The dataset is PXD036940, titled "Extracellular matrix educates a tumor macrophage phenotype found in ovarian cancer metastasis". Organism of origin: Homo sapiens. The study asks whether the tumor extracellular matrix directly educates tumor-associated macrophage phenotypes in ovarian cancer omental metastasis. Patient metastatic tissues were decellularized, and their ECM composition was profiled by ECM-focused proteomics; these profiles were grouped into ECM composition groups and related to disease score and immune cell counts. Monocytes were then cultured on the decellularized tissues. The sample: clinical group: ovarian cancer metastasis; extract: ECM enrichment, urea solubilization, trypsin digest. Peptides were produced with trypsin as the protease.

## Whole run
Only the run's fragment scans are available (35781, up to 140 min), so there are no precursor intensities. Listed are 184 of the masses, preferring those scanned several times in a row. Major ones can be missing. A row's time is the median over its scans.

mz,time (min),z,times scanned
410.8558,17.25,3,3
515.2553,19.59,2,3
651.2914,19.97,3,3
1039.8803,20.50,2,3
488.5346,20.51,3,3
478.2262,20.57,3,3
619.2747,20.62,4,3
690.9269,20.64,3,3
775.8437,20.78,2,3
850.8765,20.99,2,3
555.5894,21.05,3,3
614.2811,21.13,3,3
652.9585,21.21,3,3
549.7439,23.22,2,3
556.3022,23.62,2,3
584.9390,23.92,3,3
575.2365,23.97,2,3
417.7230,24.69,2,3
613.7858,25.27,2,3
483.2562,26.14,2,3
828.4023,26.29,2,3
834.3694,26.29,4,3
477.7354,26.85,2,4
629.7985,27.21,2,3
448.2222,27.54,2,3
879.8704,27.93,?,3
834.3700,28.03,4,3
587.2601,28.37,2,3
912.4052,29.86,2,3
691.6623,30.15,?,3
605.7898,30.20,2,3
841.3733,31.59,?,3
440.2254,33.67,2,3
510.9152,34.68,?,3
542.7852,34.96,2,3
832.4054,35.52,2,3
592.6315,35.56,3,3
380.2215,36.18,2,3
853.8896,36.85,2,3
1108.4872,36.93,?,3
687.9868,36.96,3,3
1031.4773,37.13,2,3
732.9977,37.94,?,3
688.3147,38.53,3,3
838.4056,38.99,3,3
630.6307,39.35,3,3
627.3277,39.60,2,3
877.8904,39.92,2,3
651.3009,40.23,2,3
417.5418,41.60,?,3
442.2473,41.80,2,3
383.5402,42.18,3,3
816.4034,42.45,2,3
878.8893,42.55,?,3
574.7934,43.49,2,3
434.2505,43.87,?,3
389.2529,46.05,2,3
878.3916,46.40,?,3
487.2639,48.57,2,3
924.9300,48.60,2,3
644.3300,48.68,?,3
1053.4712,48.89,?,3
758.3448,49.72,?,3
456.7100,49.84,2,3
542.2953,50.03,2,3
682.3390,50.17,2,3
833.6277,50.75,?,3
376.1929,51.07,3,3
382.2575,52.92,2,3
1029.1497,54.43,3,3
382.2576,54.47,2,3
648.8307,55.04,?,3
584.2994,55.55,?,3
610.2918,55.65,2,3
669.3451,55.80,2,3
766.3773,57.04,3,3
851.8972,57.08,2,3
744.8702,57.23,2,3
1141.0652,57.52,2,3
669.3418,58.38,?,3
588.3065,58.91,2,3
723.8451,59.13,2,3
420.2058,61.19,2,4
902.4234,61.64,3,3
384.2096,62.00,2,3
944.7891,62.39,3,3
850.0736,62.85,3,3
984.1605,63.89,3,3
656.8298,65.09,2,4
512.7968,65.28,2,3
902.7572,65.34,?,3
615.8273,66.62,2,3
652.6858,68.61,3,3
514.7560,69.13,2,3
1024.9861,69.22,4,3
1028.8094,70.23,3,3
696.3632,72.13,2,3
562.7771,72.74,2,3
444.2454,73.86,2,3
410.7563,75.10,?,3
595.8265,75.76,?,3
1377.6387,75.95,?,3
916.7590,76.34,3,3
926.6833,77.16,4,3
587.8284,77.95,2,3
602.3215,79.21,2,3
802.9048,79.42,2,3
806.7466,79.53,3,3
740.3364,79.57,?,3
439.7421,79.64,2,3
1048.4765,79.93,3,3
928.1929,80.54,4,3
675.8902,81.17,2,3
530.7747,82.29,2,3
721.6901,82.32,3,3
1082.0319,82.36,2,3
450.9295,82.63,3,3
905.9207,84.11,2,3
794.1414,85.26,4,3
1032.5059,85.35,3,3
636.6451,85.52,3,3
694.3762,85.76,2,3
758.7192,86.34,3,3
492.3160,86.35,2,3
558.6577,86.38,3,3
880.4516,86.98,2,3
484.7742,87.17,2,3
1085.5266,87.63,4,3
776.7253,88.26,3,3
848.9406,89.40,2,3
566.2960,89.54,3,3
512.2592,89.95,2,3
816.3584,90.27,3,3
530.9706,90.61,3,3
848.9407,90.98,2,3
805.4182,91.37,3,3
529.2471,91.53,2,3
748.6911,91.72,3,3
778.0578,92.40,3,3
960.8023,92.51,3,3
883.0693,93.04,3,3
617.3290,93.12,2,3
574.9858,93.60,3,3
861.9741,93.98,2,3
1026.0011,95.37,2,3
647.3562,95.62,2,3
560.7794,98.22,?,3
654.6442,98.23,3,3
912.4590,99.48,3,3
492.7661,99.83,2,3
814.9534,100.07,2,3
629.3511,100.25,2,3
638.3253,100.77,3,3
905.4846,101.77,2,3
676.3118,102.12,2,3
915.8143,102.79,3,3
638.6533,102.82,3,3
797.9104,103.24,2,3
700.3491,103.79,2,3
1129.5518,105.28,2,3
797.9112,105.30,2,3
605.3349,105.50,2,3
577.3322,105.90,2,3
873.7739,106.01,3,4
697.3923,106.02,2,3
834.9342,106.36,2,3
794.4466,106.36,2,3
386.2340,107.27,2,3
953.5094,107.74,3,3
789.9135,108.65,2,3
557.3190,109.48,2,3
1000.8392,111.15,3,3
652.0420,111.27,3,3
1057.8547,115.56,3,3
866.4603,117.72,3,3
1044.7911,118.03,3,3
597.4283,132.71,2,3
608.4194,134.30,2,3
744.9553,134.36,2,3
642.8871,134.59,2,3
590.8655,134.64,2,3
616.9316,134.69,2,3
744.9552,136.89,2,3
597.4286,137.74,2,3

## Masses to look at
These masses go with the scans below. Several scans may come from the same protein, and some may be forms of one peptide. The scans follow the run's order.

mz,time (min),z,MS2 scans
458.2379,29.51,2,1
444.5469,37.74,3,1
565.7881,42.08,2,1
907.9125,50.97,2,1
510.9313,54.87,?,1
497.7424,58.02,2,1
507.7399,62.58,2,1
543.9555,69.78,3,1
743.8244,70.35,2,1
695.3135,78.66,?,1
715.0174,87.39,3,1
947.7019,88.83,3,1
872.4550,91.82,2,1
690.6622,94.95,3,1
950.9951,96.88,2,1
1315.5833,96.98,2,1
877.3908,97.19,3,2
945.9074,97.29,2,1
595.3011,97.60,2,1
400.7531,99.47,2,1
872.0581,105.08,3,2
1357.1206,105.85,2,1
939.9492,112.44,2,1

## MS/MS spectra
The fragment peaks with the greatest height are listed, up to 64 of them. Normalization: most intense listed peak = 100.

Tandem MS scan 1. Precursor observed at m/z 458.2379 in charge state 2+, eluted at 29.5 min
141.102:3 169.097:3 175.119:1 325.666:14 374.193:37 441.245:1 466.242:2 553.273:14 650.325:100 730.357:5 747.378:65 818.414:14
Putative peptide: PAPPSYQR - 99%
From: Sushi domain-containing protein 2 (SUSD2, Q9UGT4)
Annotated peaks: 175.119 (y1), 466.242 (y3), 553.273 (y4), 650.325 (y5), 325.666 (y5++), 747.378 (y6), 374.193 (y6++), 818.414 (y7), 169.097 (b2), 730.357 (y6-NH3), 141.102 (a2)

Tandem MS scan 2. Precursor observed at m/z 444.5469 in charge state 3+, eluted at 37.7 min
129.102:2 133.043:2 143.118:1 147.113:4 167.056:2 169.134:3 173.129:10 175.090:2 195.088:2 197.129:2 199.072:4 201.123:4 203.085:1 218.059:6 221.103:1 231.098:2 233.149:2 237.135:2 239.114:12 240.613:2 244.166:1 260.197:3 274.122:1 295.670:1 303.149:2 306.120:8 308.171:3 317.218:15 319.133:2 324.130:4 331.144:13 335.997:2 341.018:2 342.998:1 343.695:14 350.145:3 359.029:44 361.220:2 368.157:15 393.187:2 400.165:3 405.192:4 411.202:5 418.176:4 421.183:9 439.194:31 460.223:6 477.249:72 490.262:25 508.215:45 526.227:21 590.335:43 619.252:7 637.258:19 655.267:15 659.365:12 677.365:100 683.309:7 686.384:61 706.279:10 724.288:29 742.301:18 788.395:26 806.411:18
Putative peptide: HTEASESLC(+57.02)GLK - 99%
From: Metalloproteinase inhibitor 3 (TIMP3, P35625)
Annotated peaks: 147.113 (y1), 260.197 (y2), 317.218 (y3), 477.249 (y4), 590.335 (y5), 295.670 (y5++), 677.365 (y6), 806.411 (y7), 239.114 (b2), 368.157 (b3), 439.194 (b4), 526.227 (b5), 655.267 (b6), 742.301 (b7), 508.215 (b9++), 129.102 (y1-H2O), 460.223 (y4-NH3), 788.395 (y7-H2O), 221.103 (b2-H2O), 350.145 (b3-H2O), 421.183 (b4-H2O), 637.258 (b6-H2O), 319.133 (b6-H2O++), 724.288 (b7-H2O), 411.202 (a4), 173.129 (internal SL-CO), 201.123 (internal SL), 218.059 (internal C(+57.02)G), 231.098 (internal TE), 274.122 (internal LC(+57.02)), 331.144 (internal LC(+57.02)G), 418.176 (internal SLC(+57.02)G), 133.043 (C(cam) immonium)

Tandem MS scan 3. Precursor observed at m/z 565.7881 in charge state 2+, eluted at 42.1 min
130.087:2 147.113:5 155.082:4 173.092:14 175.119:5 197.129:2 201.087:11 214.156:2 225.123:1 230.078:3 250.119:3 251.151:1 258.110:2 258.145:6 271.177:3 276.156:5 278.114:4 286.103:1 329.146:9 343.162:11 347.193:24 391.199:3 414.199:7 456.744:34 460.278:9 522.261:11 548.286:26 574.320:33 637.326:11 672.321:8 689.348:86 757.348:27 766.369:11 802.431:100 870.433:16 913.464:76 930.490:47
Putative peptide: AEQLDNIAEK - 99%
From: Collagen alpha-3(VI) chain (COL6A3, P12111)
Annotated peaks: 147.113 (y1), 276.156 (y2), 347.193 (y3), 460.278 (y4), 574.320 (y5), 689.348 (y6), 802.431 (y7), 930.490 (y8), 201.087 (b2), 329.146 (b3), 130.087 (y1-NH3), 258.145 (y2-H2O), 672.321 (y6-NH3), 913.464 (y8-NH3), 456.744 (y8-H2O++), 766.369 (b7-H2O), 173.092 (a2), 230.078 (internal DN), 258.110 (internal EQ), 343.162 (internal LDN), 414.199 (internal DNIA)

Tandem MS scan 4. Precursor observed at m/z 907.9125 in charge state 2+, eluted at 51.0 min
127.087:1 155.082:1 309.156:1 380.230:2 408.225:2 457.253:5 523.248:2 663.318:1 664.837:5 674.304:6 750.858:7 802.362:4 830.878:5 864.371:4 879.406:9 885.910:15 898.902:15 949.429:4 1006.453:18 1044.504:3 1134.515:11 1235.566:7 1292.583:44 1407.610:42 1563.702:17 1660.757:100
Putative peptide: GPPGVN(+0.98)GTQGFQGC(+57.02)PGQR - 99%
From: Collagen alpha-3(VI) chain (COL6A3, P12111)
Annotated peaks: 457.253 (y4), 674.304 (y6), 802.362 (y7), 949.429 (y8), 1006.453 (y9), 1134.515 (y10), 1235.566 (y11), 1292.583 (y12), 1407.610 (y13), 1563.702 (y15), 1660.757 (y16), 830.878 (y16++), 879.406 (y17++), 155.082 (b2), 309.156 (b4), 408.225 (b5), 523.248 (b6), 663.318 (b8-H2O), 127.087 (a2), 380.230 (a5), 898.902 (precursor-H2O++)

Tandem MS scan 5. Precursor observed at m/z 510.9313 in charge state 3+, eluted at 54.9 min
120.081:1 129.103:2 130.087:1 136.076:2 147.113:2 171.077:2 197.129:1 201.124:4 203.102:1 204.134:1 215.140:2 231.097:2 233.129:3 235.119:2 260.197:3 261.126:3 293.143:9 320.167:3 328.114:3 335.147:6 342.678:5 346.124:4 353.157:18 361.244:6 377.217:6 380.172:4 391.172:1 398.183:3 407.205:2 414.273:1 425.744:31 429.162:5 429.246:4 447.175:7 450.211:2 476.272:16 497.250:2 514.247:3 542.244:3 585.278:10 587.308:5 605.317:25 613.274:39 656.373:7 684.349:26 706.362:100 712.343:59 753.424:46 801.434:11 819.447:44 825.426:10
Putative peptide: SQHPYVLTEDTLK - 99%
From: Collagen alpha-3(VI) chain (COL6A3, P12111)
Annotated peaks: 147.113 (y1), 260.197 (y2), 361.244 (y3), 476.272 (y4), 605.317 (y5), 706.362 (y6), 819.447 (y7), 353.157 (b3), 450.211 (b4), 613.274 (b5), 712.343 (b6), 825.426 (b7), 129.103 (y1-H2O), 130.087 (y1-NH3), 587.308 (y5-H2O), 801.434 (y7-H2O), 335.147 (b3-H2O), 585.278 (a5), 684.349 (a6), 197.129 (internal LT-H2O), 203.102 (internal TE-CO), 215.140 (internal LT), 231.097 (internal TE), 233.129 (internal PY-CO), 235.119 (internal HP), 261.126 (internal PY), 328.114 (internal TED-H2O), 346.124 (internal TED), 398.183 (internal HPY), 447.175 (internal TEDT), 497.250 (internal HPYV), 136.076 (Y immonium)

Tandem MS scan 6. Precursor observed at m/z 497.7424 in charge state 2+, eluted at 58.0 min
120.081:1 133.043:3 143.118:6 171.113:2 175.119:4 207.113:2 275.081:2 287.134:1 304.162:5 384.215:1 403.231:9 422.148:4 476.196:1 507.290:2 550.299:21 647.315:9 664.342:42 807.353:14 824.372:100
Putative peptide: GLC(+57.02)NFVER - 99%
From: Metalloproteinase inhibitor 3 (TIMP3, P35625)
Annotated peaks: 175.119 (y1), 304.162 (y2), 403.231 (y3), 550.299 (y4), 664.342 (y5), 824.372 (y6), 171.113 (b2), 287.134 (y2-NH3), 647.315 (y5-NH3), 807.353 (y6-NH3), 143.118 (a2), 275.081 (internal C(+57.02)N), 422.148 (internal C(+57.02)NF), 120.081 (F immonium), 133.043 (C(cam) immonium)

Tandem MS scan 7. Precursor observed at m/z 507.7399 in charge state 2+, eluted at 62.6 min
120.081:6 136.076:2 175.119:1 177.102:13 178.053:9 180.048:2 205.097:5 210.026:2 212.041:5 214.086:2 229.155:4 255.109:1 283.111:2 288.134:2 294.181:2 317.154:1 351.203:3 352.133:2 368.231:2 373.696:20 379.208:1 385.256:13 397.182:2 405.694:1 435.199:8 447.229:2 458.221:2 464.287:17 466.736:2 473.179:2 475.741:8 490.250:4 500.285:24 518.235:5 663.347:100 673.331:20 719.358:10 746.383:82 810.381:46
Putative peptide: GFM(+15.99)YDRPL - 99%
From: Collagen alpha-3(VI) chain (COL6A3, P12111)
Annotated peaks: 229.155 (y2), 385.256 (y3), 500.285 (y4), 663.347 (y5), 810.381 (y6), 405.694 (y6++), 205.097 (b2), 352.133 (b3), 368.231 (y3-NH3), 746.383 (y6-CH4SO), 373.696 (y6-CH4SO++), 397.182 (y6-NH3++), 288.134 (b3-CH4SO), 177.102 (a2), 475.741 (precursor-CH4SO++), 435.199 (internal YDR), 120.081 (F immonium), 136.076 (Y immonium)

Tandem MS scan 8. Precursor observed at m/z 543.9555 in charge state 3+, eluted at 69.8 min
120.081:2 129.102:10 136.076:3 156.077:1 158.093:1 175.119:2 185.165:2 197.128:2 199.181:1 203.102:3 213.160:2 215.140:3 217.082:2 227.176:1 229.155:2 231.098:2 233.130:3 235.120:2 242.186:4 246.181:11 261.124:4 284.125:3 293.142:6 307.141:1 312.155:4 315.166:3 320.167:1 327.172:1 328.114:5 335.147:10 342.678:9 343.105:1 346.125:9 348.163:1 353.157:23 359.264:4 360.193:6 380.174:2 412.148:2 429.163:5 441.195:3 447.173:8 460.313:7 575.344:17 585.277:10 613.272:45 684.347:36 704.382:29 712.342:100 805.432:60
Compared with scan 5, this peptide measures about 99.07 Da heavier. The peaks in common include scan 5's b3, b5 and b6. Moved by the same mass: that scan's y1 to 246.181 (y2 here), y2 to 359.264 (y3 here), y3 to 460.313 (y4 here), y4 to 575.344 (y5 here), y5 to 704.382 (y6 here).
Putative peptide: SQHPYVLTEDTLKV - 99%
From: Collagen alpha-3(VI) chain (COL6A3, P12111)
Annotated peaks: 246.181 (y2), 359.264 (y3), 460.313 (y4), 575.344 (y5), 704.382 (y6), 805.432 (y7), 353.157 (b3), 613.272 (b5), 307.141 (b5++), 712.342 (b6), 229.155 (y2-NH3), 335.147 (b3-H2O), 348.163 (b6-NH3++), 585.277 (a5), 684.347 (a6), 185.165 (internal VL-CO), 197.128 (internal LT-H2O), 203.102 (internal TE-CO), 213.160 (internal VL), 215.140 (internal LT), 217.082 (internal DT), 231.098 (internal TE), 233.130 (internal PY-CO), 235.120 (internal HP), 242.186 (internal LK), 261.124 (internal PY), 328.114 (internal TED-H2O), 346.125 (internal TED), 360.193 (internal PYV), 447.173 (internal TEDT), 136.076 (Y immonium)

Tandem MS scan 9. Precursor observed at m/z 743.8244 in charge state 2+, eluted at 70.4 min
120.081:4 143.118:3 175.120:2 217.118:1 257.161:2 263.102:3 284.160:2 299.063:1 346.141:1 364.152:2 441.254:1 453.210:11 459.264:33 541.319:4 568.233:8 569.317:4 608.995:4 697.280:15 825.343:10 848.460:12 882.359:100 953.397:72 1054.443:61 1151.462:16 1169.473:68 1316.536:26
Putative peptide: GLFDTAGQEDYDR - 99%
From: Cell division control protein 42 homolog (CDC42, P60953)
Annotated peaks: 175.120 (y1), 453.210 (y3), 568.233 (y4), 697.280 (y5), 825.343 (y6), 882.359 (y7), 953.397 (y8), 1054.443 (y9), 1169.473 (y10), 1316.536 (y11), 1151.462 (y10-H2O), 143.118 (a2), 263.102 (internal FD), 346.141 (internal FDT-H2O), 364.152 (internal FDT), 120.081 (F immonium)

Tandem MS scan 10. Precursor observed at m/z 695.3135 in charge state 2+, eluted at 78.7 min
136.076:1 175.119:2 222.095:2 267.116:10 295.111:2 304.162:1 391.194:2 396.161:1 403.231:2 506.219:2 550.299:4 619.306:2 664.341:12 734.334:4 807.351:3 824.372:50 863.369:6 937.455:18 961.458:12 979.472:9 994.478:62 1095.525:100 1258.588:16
Relative to scan 6, the neutral mass is about 395.14 Da heavier. Shared peaks include that scan's y1, y2, y3, y4, y5 and y6.
Putative peptide: MYTGLC(+57.02)NFVER - 90%
From: Metalloproteinase inhibitor 3 (TIMP3, P35625)
Annotated peaks: 175.119 (y1), 304.162 (y2), 403.231 (y3), 550.299 (y4), 664.341 (y5), 824.372 (y6), 937.455 (y7), 994.478 (y8), 1095.525 (y9), 1258.588 (y10), 295.111 (b2), 396.161 (b3), 807.351 (y6-NH3), 267.116 (a2), 136.076 (Y immonium)

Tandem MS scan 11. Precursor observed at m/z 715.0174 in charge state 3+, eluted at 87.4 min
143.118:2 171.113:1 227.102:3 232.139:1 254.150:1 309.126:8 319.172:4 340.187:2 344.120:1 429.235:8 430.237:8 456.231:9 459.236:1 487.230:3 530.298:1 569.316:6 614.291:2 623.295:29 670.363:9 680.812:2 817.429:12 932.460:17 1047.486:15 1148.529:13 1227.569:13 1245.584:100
Putative peptide: GLLGTLNNDPTDDFTLHSGR - 99%
From: Sushi domain-containing protein 2 (SUSD2, Q9UGT4)
Annotated peaks: 232.139 (y2), 319.172 (y3), 456.231 (y4), 569.316 (y5), 670.363 (y6), 817.429 (y7), 932.460 (y8), 1047.486 (y9), 1148.529 (y10), 1245.584 (y11), 623.295 (y11++), 680.812 (y12++), 171.113 (b2), 1227.569 (y11-H2O), 614.291 (y11-H2O++), 143.118 (a2), 344.120 (internal NND)

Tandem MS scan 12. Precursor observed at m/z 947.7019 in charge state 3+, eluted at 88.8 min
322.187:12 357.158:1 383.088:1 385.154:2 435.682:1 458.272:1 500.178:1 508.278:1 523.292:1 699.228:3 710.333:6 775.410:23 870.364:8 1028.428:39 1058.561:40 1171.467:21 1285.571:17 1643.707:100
Putative peptide: C(+39.99)GALDGPC(+57.02)SC(+57.02)HPTC(+57.02)SGLGTC(+57.02)C(+57.02)LDFR - 35%
From: Sushi domain-containing protein 2 (SUSD2, Q9UGT4), if the peptide is right
Annotated peaks: 322.187 (y2), 710.333 (y5), 870.364 (y6), 435.682 (y6++), 1028.428 (y8), 1285.571 (y11), 1643.707 (y14), 1171.467 (y20++), 385.154 (b4), 500.178 (b5), 357.158 (a4)

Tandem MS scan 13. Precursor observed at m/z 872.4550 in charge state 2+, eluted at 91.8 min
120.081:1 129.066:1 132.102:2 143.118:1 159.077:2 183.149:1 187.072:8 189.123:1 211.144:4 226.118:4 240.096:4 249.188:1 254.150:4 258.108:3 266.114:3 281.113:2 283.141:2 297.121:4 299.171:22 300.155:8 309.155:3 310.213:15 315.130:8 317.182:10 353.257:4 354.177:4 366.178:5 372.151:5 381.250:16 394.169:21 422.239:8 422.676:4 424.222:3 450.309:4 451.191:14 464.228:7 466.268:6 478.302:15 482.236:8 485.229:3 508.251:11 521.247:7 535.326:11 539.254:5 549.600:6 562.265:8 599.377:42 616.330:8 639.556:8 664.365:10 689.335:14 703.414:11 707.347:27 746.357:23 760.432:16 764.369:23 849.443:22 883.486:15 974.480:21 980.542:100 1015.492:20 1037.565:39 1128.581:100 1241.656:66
Putative peptide: GAQGPAGPAGPPGLIGEQGI - 99%
From: Collagen alpha-3(VI) chain (COL6A3, P12111)
Annotated peaks: 132.102 (y1), 189.123 (y2), 317.182 (y3), 616.330 (y6), 883.486 (y9), 980.542 (y10), 1037.565 (y11), 129.066 (b2), 482.236 (b6), 539.254 (b7), 707.347 (b9), 764.369 (b10), 1015.492 (b13), 1128.581 (b14), 1241.656 (b15), 299.171 (y3-H2O), 300.155 (y3-NH3), 240.096 (b3-NH3), 297.121 (b4-NH3), 394.169 (b5-NH3), 464.228 (b6-H2O), 521.247 (b7-H2O), 689.335 (b9-H2O), 746.357 (b10-H2O), 159.077 (internal GE-CO), 187.072 (internal GE), 226.118 (internal GPA), 258.108 (internal EQ), 283.141 (internal QGP), 309.155 (internal GPPG), 315.130 (internal GEQ), 354.177 (internal AQGP), 372.151 (internal GEQG), 381.250 (internal PGLI), 478.302 (internal PPGLI), 535.326 (internal PPGLIG)

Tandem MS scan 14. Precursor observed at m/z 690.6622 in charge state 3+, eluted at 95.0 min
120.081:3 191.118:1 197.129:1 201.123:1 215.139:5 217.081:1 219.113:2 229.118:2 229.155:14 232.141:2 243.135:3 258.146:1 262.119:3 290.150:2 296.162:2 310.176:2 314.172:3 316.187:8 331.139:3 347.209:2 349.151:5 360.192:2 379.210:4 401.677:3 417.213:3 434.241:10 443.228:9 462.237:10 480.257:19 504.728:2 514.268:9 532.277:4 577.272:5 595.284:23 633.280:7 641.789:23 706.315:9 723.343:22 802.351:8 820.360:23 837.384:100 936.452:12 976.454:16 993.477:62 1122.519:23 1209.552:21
Putative peptide: ELAFALDTSEGVNQDTFGR - 99%
From: Collagen alpha-3(VI) chain (COL6A3, P12111)
Annotated peaks: 232.141 (y2), 379.210 (y3), 480.257 (y4), 595.284 (y5), 723.343 (y6), 837.384 (y7), 936.452 (y8), 993.477 (y9), 1122.519 (y10), 1209.552 (y11), 243.135 (b2), 314.172 (b3), 532.277 (b5), 577.272 (y5-H2O), 706.315 (y6-NH3), 820.360 (y7-NH3), 976.454 (y9-NH3), 296.162 (b3-H2O), 443.228 (b4-H2O), 514.268 (b5-H2O), 215.139 (a2), 191.118 (internal AF-CO), 201.123 (internal LD-CO), 217.081 (internal DT), 219.113 (internal AF), 229.118 (internal LD), 290.150 (internal AFA), 120.081 (F immonium)

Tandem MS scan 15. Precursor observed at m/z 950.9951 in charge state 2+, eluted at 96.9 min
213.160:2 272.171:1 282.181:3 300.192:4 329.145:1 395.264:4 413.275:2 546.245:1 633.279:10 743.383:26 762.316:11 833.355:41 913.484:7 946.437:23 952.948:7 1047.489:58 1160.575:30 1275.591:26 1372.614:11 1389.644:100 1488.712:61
Putative peptide: VLSIVNDLTIAESNC(+57.02)PR - 99%
From: Collagen alpha-3(VI) chain (COL6A3, P12111)
Annotated peaks: 272.171 (y2), 546.245 (y4), 633.279 (y5), 762.316 (y6), 833.355 (y7), 946.437 (y8), 1047.489 (y9), 1160.575 (y10), 1275.591 (y11), 1389.644 (y12), 1488.712 (y13), 213.160 (b2), 300.192 (b3), 413.275 (b4), 1372.614 (y12-NH3), 282.181 (b3-H2O), 395.264 (b4-H2O), 329.145 (internal VND)

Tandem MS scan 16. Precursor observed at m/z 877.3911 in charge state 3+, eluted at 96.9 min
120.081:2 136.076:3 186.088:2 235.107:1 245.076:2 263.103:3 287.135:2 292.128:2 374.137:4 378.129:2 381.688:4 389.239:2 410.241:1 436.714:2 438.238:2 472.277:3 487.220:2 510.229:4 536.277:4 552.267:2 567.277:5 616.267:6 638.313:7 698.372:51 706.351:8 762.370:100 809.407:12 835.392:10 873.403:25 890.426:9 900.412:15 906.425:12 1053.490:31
Putative peptide: ANTPSGPVEAFDFDEYQPEM(+15.99)LEK - 85%
From: Collagen alpha-3(VI) chain (COL6A3, P12111)
Annotated peaks: 389.239 (y3), 536.277 (y4), 762.370 (y6), 381.688 (y6++), 890.426 (y7), 1053.490 (y8), 186.088 (b2), 287.135 (b3), 472.277 (y4-CH4SO), 698.372 (y6-CH4SO), 873.403 (y7-NH3), 436.714 (y7-H2O++), 510.229 (b6-H2O), 706.351 (b8-H2O), 835.392 (b9-H2O), 906.425 (b10-H2O), 235.107 (internal FD-CO), 245.076 (internal DE), 263.103 (internal FD), 292.128 (internal YQ), 374.137 (internal PEM(+15.99)), 378.129 (internal DFD), 438.238 (internal PSGPV), 487.220 (internal PEM(+15.99)L), 567.277 (internal PSGPVE), 616.267 (internal PEM(+15.99)LE), 120.081 (F immonium), 136.076 (Y immonium)

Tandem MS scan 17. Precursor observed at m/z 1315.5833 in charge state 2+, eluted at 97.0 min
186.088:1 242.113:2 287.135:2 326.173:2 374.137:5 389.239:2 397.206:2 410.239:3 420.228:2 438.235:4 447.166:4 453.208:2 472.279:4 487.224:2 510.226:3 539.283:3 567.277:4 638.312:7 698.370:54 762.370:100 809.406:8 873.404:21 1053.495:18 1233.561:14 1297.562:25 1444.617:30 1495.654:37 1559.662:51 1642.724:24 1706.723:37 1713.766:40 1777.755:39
Same neutral mass as scan 16, in a different charge state and at about the same time. Recurring here: scan 16's b2, b3, y3, y6 and y8.
Putative peptide: ANTPSGPVEAFDFDEYQPEM(+15.99)LEK - 65%; alternatively ANTPSGPVEAFDFDEYQP(+15.99)EMLEK - 25%
Too few site-determining ions to place the modification firmly.
From: Collagen alpha-3(VI) chain (COL6A3, P12111)
Annotated peaks for the first candidate: 389.239 (y3), 762.370 (y6), 1053.495 (y8), 1297.562 (y10), 1444.617 (y11), 1559.662 (y12), 1706.723 (y13), 1777.755 (y14), 186.088 (b2), 287.135 (b3), 472.279 (y4-CH4SO), 698.370 (y6-CH4SO), 873.404 (y7-NH3), 1233.561 (y10-CH4SO), 1495.654 (y12-CH4SO), 1642.724 (y13-CH4SO), 1713.766 (y14-CH4SO), 453.208 (b5-H2O), 510.226 (b6-H2O), 242.113 (internal PSG), 326.173 (internal PVE), 374.137 (internal PEM(+15.99)), 397.206 (internal PVEA), 438.235 (internal PSGPV), 487.224 (internal PEM(+15.99)L), 567.277 (internal PSGPVE)

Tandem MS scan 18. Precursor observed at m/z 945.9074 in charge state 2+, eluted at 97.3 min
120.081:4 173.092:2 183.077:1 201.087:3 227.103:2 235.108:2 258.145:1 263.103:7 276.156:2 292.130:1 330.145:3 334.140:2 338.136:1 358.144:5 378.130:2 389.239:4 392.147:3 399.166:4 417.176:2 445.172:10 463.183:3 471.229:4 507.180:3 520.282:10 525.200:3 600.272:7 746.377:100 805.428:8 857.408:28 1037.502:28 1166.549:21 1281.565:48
Putative peptide: EAFDFDEYQPEMLEK - 99%
From: Collagen alpha-3(VI) chain (COL6A3, P12111)
Annotated peaks: 276.156 (y2), 389.239 (y3), 520.282 (y4), 746.377 (y6), 1037.502 (y8), 1166.549 (y9), 1281.565 (y10), 201.087 (b2), 463.183 (b4), 258.145 (y2-H2O), 857.408 (y7-NH3), 183.077 (b2-H2O), 330.145 (b3-H2O), 445.172 (b4-H2O), 173.092 (a2), 227.103 (internal PE), 235.108 (internal FD-CO), 263.103 (internal FD), 292.130 (internal YQ), 334.140 (internal AFD), 358.144 (internal PEM), 378.130 (internal DFD), 392.147 (internal FDE), 471.229 (internal PEML), 525.200 (internal FDFD), 600.272 (internal PEMLE), 120.081 (F immonium)

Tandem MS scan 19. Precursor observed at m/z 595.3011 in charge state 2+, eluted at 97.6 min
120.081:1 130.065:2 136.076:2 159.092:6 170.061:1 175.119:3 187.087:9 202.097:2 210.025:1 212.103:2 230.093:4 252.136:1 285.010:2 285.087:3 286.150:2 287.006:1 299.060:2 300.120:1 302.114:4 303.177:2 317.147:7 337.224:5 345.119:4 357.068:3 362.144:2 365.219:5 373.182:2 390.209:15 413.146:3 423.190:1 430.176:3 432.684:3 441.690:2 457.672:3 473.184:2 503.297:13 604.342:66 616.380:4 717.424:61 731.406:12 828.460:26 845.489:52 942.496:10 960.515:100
Putative peptide: (+43.01)-WDQLTLSQR - 85%
From: Metalloproteinase inhibitor 3 (TIMP3, P35625)
Annotated peaks: 175.119 (y1), 303.177 (y2), 390.209 (y3), 503.297 (y4), 604.342 (y5), 717.424 (y6), 845.489 (y7), 960.515 (y8), 230.093 (b1), 345.119 (b2), 473.184 (b3), 286.150 (y2-NH3), 373.182 (y3-NH3), 828.460 (y7-NH3), 942.496 (y8-H2O), 202.097 (a1), 159.092 (W immonium)

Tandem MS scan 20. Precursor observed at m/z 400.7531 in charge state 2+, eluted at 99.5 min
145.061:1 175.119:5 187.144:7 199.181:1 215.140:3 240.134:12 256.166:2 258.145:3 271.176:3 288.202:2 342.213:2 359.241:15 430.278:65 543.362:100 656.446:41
Putative peptide: GSILAAIR - 99%
From: Triokinase/FMN cyclase (TKFC, Q3LXA3)
Annotated peaks: 175.119 (y1), 288.202 (y2), 359.241 (y3), 430.278 (y4), 543.362 (y5), 656.446 (y6), 145.061 (b2), 258.145 (b3), 271.176 (y2-NH3), 342.213 (y3-NH3), 240.134 (b3-H2O), 256.166 (internal LAA)

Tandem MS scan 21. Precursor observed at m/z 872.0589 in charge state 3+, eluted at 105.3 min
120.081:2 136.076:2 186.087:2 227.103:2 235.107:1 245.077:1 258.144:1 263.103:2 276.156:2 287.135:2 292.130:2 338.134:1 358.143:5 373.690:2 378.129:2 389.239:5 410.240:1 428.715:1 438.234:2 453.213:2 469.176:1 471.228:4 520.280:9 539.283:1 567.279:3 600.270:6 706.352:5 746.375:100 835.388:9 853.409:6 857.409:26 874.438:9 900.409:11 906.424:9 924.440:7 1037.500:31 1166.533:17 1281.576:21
Compared with scan 16, the neutral mass is about 16.00 Da lighter. The peaks in common include scan 16's b2, b3 and y3. Moved by the same mass, divided by the ion's charge: scan 16's y4 to 520.280, y6 to 746.375, y6++ to 373.690, y7 to 874.438, y8 to 1037.500.
Putative peptide: ANTPSGPVEAFDFDEYQPEMLEK - 99%
From: Collagen alpha-3(VI) chain (COL6A3, P12111)
Annotated peaks: 276.156 (y2), 389.239 (y3), 520.280 (y4), 746.375 (y6), 373.690 (y6++), 874.438 (y7), 1037.500 (y8), 1166.533 (y9), 1281.576 (y10), 186.087 (b2), 287.135 (b3), 471.228 (b5), 853.409 (b9), 924.440 (b10), 258.144 (y2-H2O), 857.409 (y7-NH3), 428.715 (y7-H2O++), 453.213 (b5-H2O), 706.352 (b8-H2O), 835.388 (b9-H2O), 906.424 (b10-H2O), 227.103 (internal PE), 235.107 (internal FD-CO), 245.077 (internal DE), 263.103 (internal FD), 292.130 (internal YQ), 358.143 (internal PEM), 378.129 (internal DFD), 438.234 (internal PSGPV), 567.279 (internal PSGPVE), 600.270 (internal PEMLE), 120.081 (F immonium), 136.076 (Y immonium)

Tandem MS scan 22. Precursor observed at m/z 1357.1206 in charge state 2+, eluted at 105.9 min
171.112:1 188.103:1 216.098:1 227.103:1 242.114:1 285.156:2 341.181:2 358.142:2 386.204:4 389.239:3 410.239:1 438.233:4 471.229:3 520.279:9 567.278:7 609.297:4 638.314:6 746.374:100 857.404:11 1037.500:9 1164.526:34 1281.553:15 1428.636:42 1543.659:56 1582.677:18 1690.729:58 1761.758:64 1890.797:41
Relative to scan 21, the neutral mass is about 99.07 Da heavier. Recurring here: that scan's y3, y4, y6 and y8. Moved by the same mass: scan 21's b2 to 285.156 (b3 here), b3 to 386.204 (b4 here).
Putative peptide: VANTPSGPVEAFDFDEYQPEMLEK - 99%
From: Collagen alpha-3(VI) chain (COL6A3, P12111)
Annotated peaks: 389.239 (y3), 520.279 (y4), 746.374 (y6), 1037.500 (y8), 1428.636 (y11), 1543.659 (y12), 1690.729 (y13), 1761.758 (y14), 1890.797 (y15), 1164.526 (y20++), 171.112 (b2), 285.156 (b3), 386.204 (b4), 857.404 (y7-NH3), 609.297 (b7-H2O), 188.103 (internal NT-CO), 216.098 (internal NT), 227.103 (internal PE), 242.114 (internal PSG), 341.181 (internal SGPV), 358.142 (internal PEM), 438.233 (internal PSGPV), 471.229 (internal PEML), 567.278 (internal PSGPVE)

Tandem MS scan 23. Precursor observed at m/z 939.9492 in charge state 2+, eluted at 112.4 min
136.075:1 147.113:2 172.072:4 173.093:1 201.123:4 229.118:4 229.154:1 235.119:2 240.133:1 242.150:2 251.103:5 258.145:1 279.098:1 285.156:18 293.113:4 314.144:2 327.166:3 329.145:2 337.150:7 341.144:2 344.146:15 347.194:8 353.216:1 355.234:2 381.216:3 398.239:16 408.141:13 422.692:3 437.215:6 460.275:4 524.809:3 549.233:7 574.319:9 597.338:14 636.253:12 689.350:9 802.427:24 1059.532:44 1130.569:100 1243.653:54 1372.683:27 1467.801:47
Against scan 3, the neutral mass is about 748.32 Da heavier. Recurring here: that scan's y1, y3, y4, y5, y6 and y7.
Putative peptide: DLDYELAEQLDNIAEK - 99%
From: Collagen alpha-3(VI) chain (COL6A3, P12111)
Annotated peaks: 147.113 (y1), 347.194 (y3), 460.275 (y4), 574.319 (y5), 689.350 (y6), 802.427 (y7), 1059.532 (y9), 1130.569 (y10), 1243.653 (y11), 1372.683 (y12), 229.118 (b2), 344.146 (b3), 636.253 (b5), 258.145 (y2-H2O), 201.123 (a2), 242.150 (internal QL), 251.103 (internal DY-CO), 279.098 (internal DY), 293.113 (internal YE), 329.145 (internal AEQ), 408.141 (internal DYE), 136.075 (Y immonium)

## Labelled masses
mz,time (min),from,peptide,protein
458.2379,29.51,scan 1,PAPPSYQR,SUSD2
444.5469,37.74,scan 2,HTEASESLC(+57.02)GLK,TIMP3
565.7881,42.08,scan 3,AEQLDNIAEK,COL6A3
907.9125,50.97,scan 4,GPPGVN(+0.98)GTQGFQGC(+57.02)PGQR,COL6A3
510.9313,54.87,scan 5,SQHPYVLTEDTLK,COL6A3
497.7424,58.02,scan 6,GLC(+57.02)NFVER,TIMP3
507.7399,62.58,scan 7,GFM(+15.99)YDRPL,COL6A3
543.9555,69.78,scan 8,SQHPYVLTEDTLKV,COL6A3
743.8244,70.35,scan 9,GLFDTAGQEDYDR,CDC42
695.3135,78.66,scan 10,MYTGLC(+57.02)NFVER,TIMP3
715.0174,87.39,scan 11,GLLGTLNNDPTDDFTLHSGR,SUSD2
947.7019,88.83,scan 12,C(+39.99)GALDGPC(+57.02)SC(+57.02)HPTC(+57.02)SGLGTC(+57.02)C(+57.02)LDFR (only a guess),"SUSD2, if the peptide is right"
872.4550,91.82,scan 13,GAQGPAGPAGPPGLIGEQGI,COL6A3
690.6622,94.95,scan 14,ELAFALDTSEGVNQDTFGR,COL6A3
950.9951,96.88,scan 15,VLSIVNDLTIAESNC(+57.02)PR,COL6A3
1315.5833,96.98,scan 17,ANTPSGPVEAFDFDEYQPEM(+15.99)LEK (site uncertain),COL6A3
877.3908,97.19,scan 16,ANTPSGPVEAFDFDEYQPEM(+15.99)LEK,COL6A3
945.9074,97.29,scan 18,EAFDFDEYQPEMLEK,COL6A3
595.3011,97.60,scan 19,(+43.01)-WDQLTLSQR,TIMP3
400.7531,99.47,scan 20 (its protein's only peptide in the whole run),GSILAAIR,TKFC (rests on one peptide)
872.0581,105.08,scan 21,ANTPSGPVEAFDFDEYQPEMLEK,COL6A3
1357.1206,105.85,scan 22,VANTPSGPVEAFDFDEYQPEMLEK,COL6A3
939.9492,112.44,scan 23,DLDYELAEQLDNIAEK,COL6A3

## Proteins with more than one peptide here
- Scans 1 and 11: 2 peptides of Sushi domain-containing protein 2 (SUSD2, Q9UGT4). These scans cover residues 236-243 and 594-613 of its 822 residues. Scan 12 may belong here too.
- Scans 2, 6, 10 and 19: 4 peptides of Metalloproteinase inhibitor 3 (TIMP3, P35625). These scans cover residues 83-94 and 113-132 of its 211 residues.
- Scans 3, 4, 5, 7, 8, 13, 14, 15, 16, 17, 18, 21, 22 and 23: 12 peptides of Collagen alpha-3(VI) chain (COL6A3, P12111). These scans cover residues 1890-1913, 1919-1932, 1999-2006, 2012-2027, 2074-2091, 2228-2247, 2402-2420 and 2425-2441 of its 3177 residues.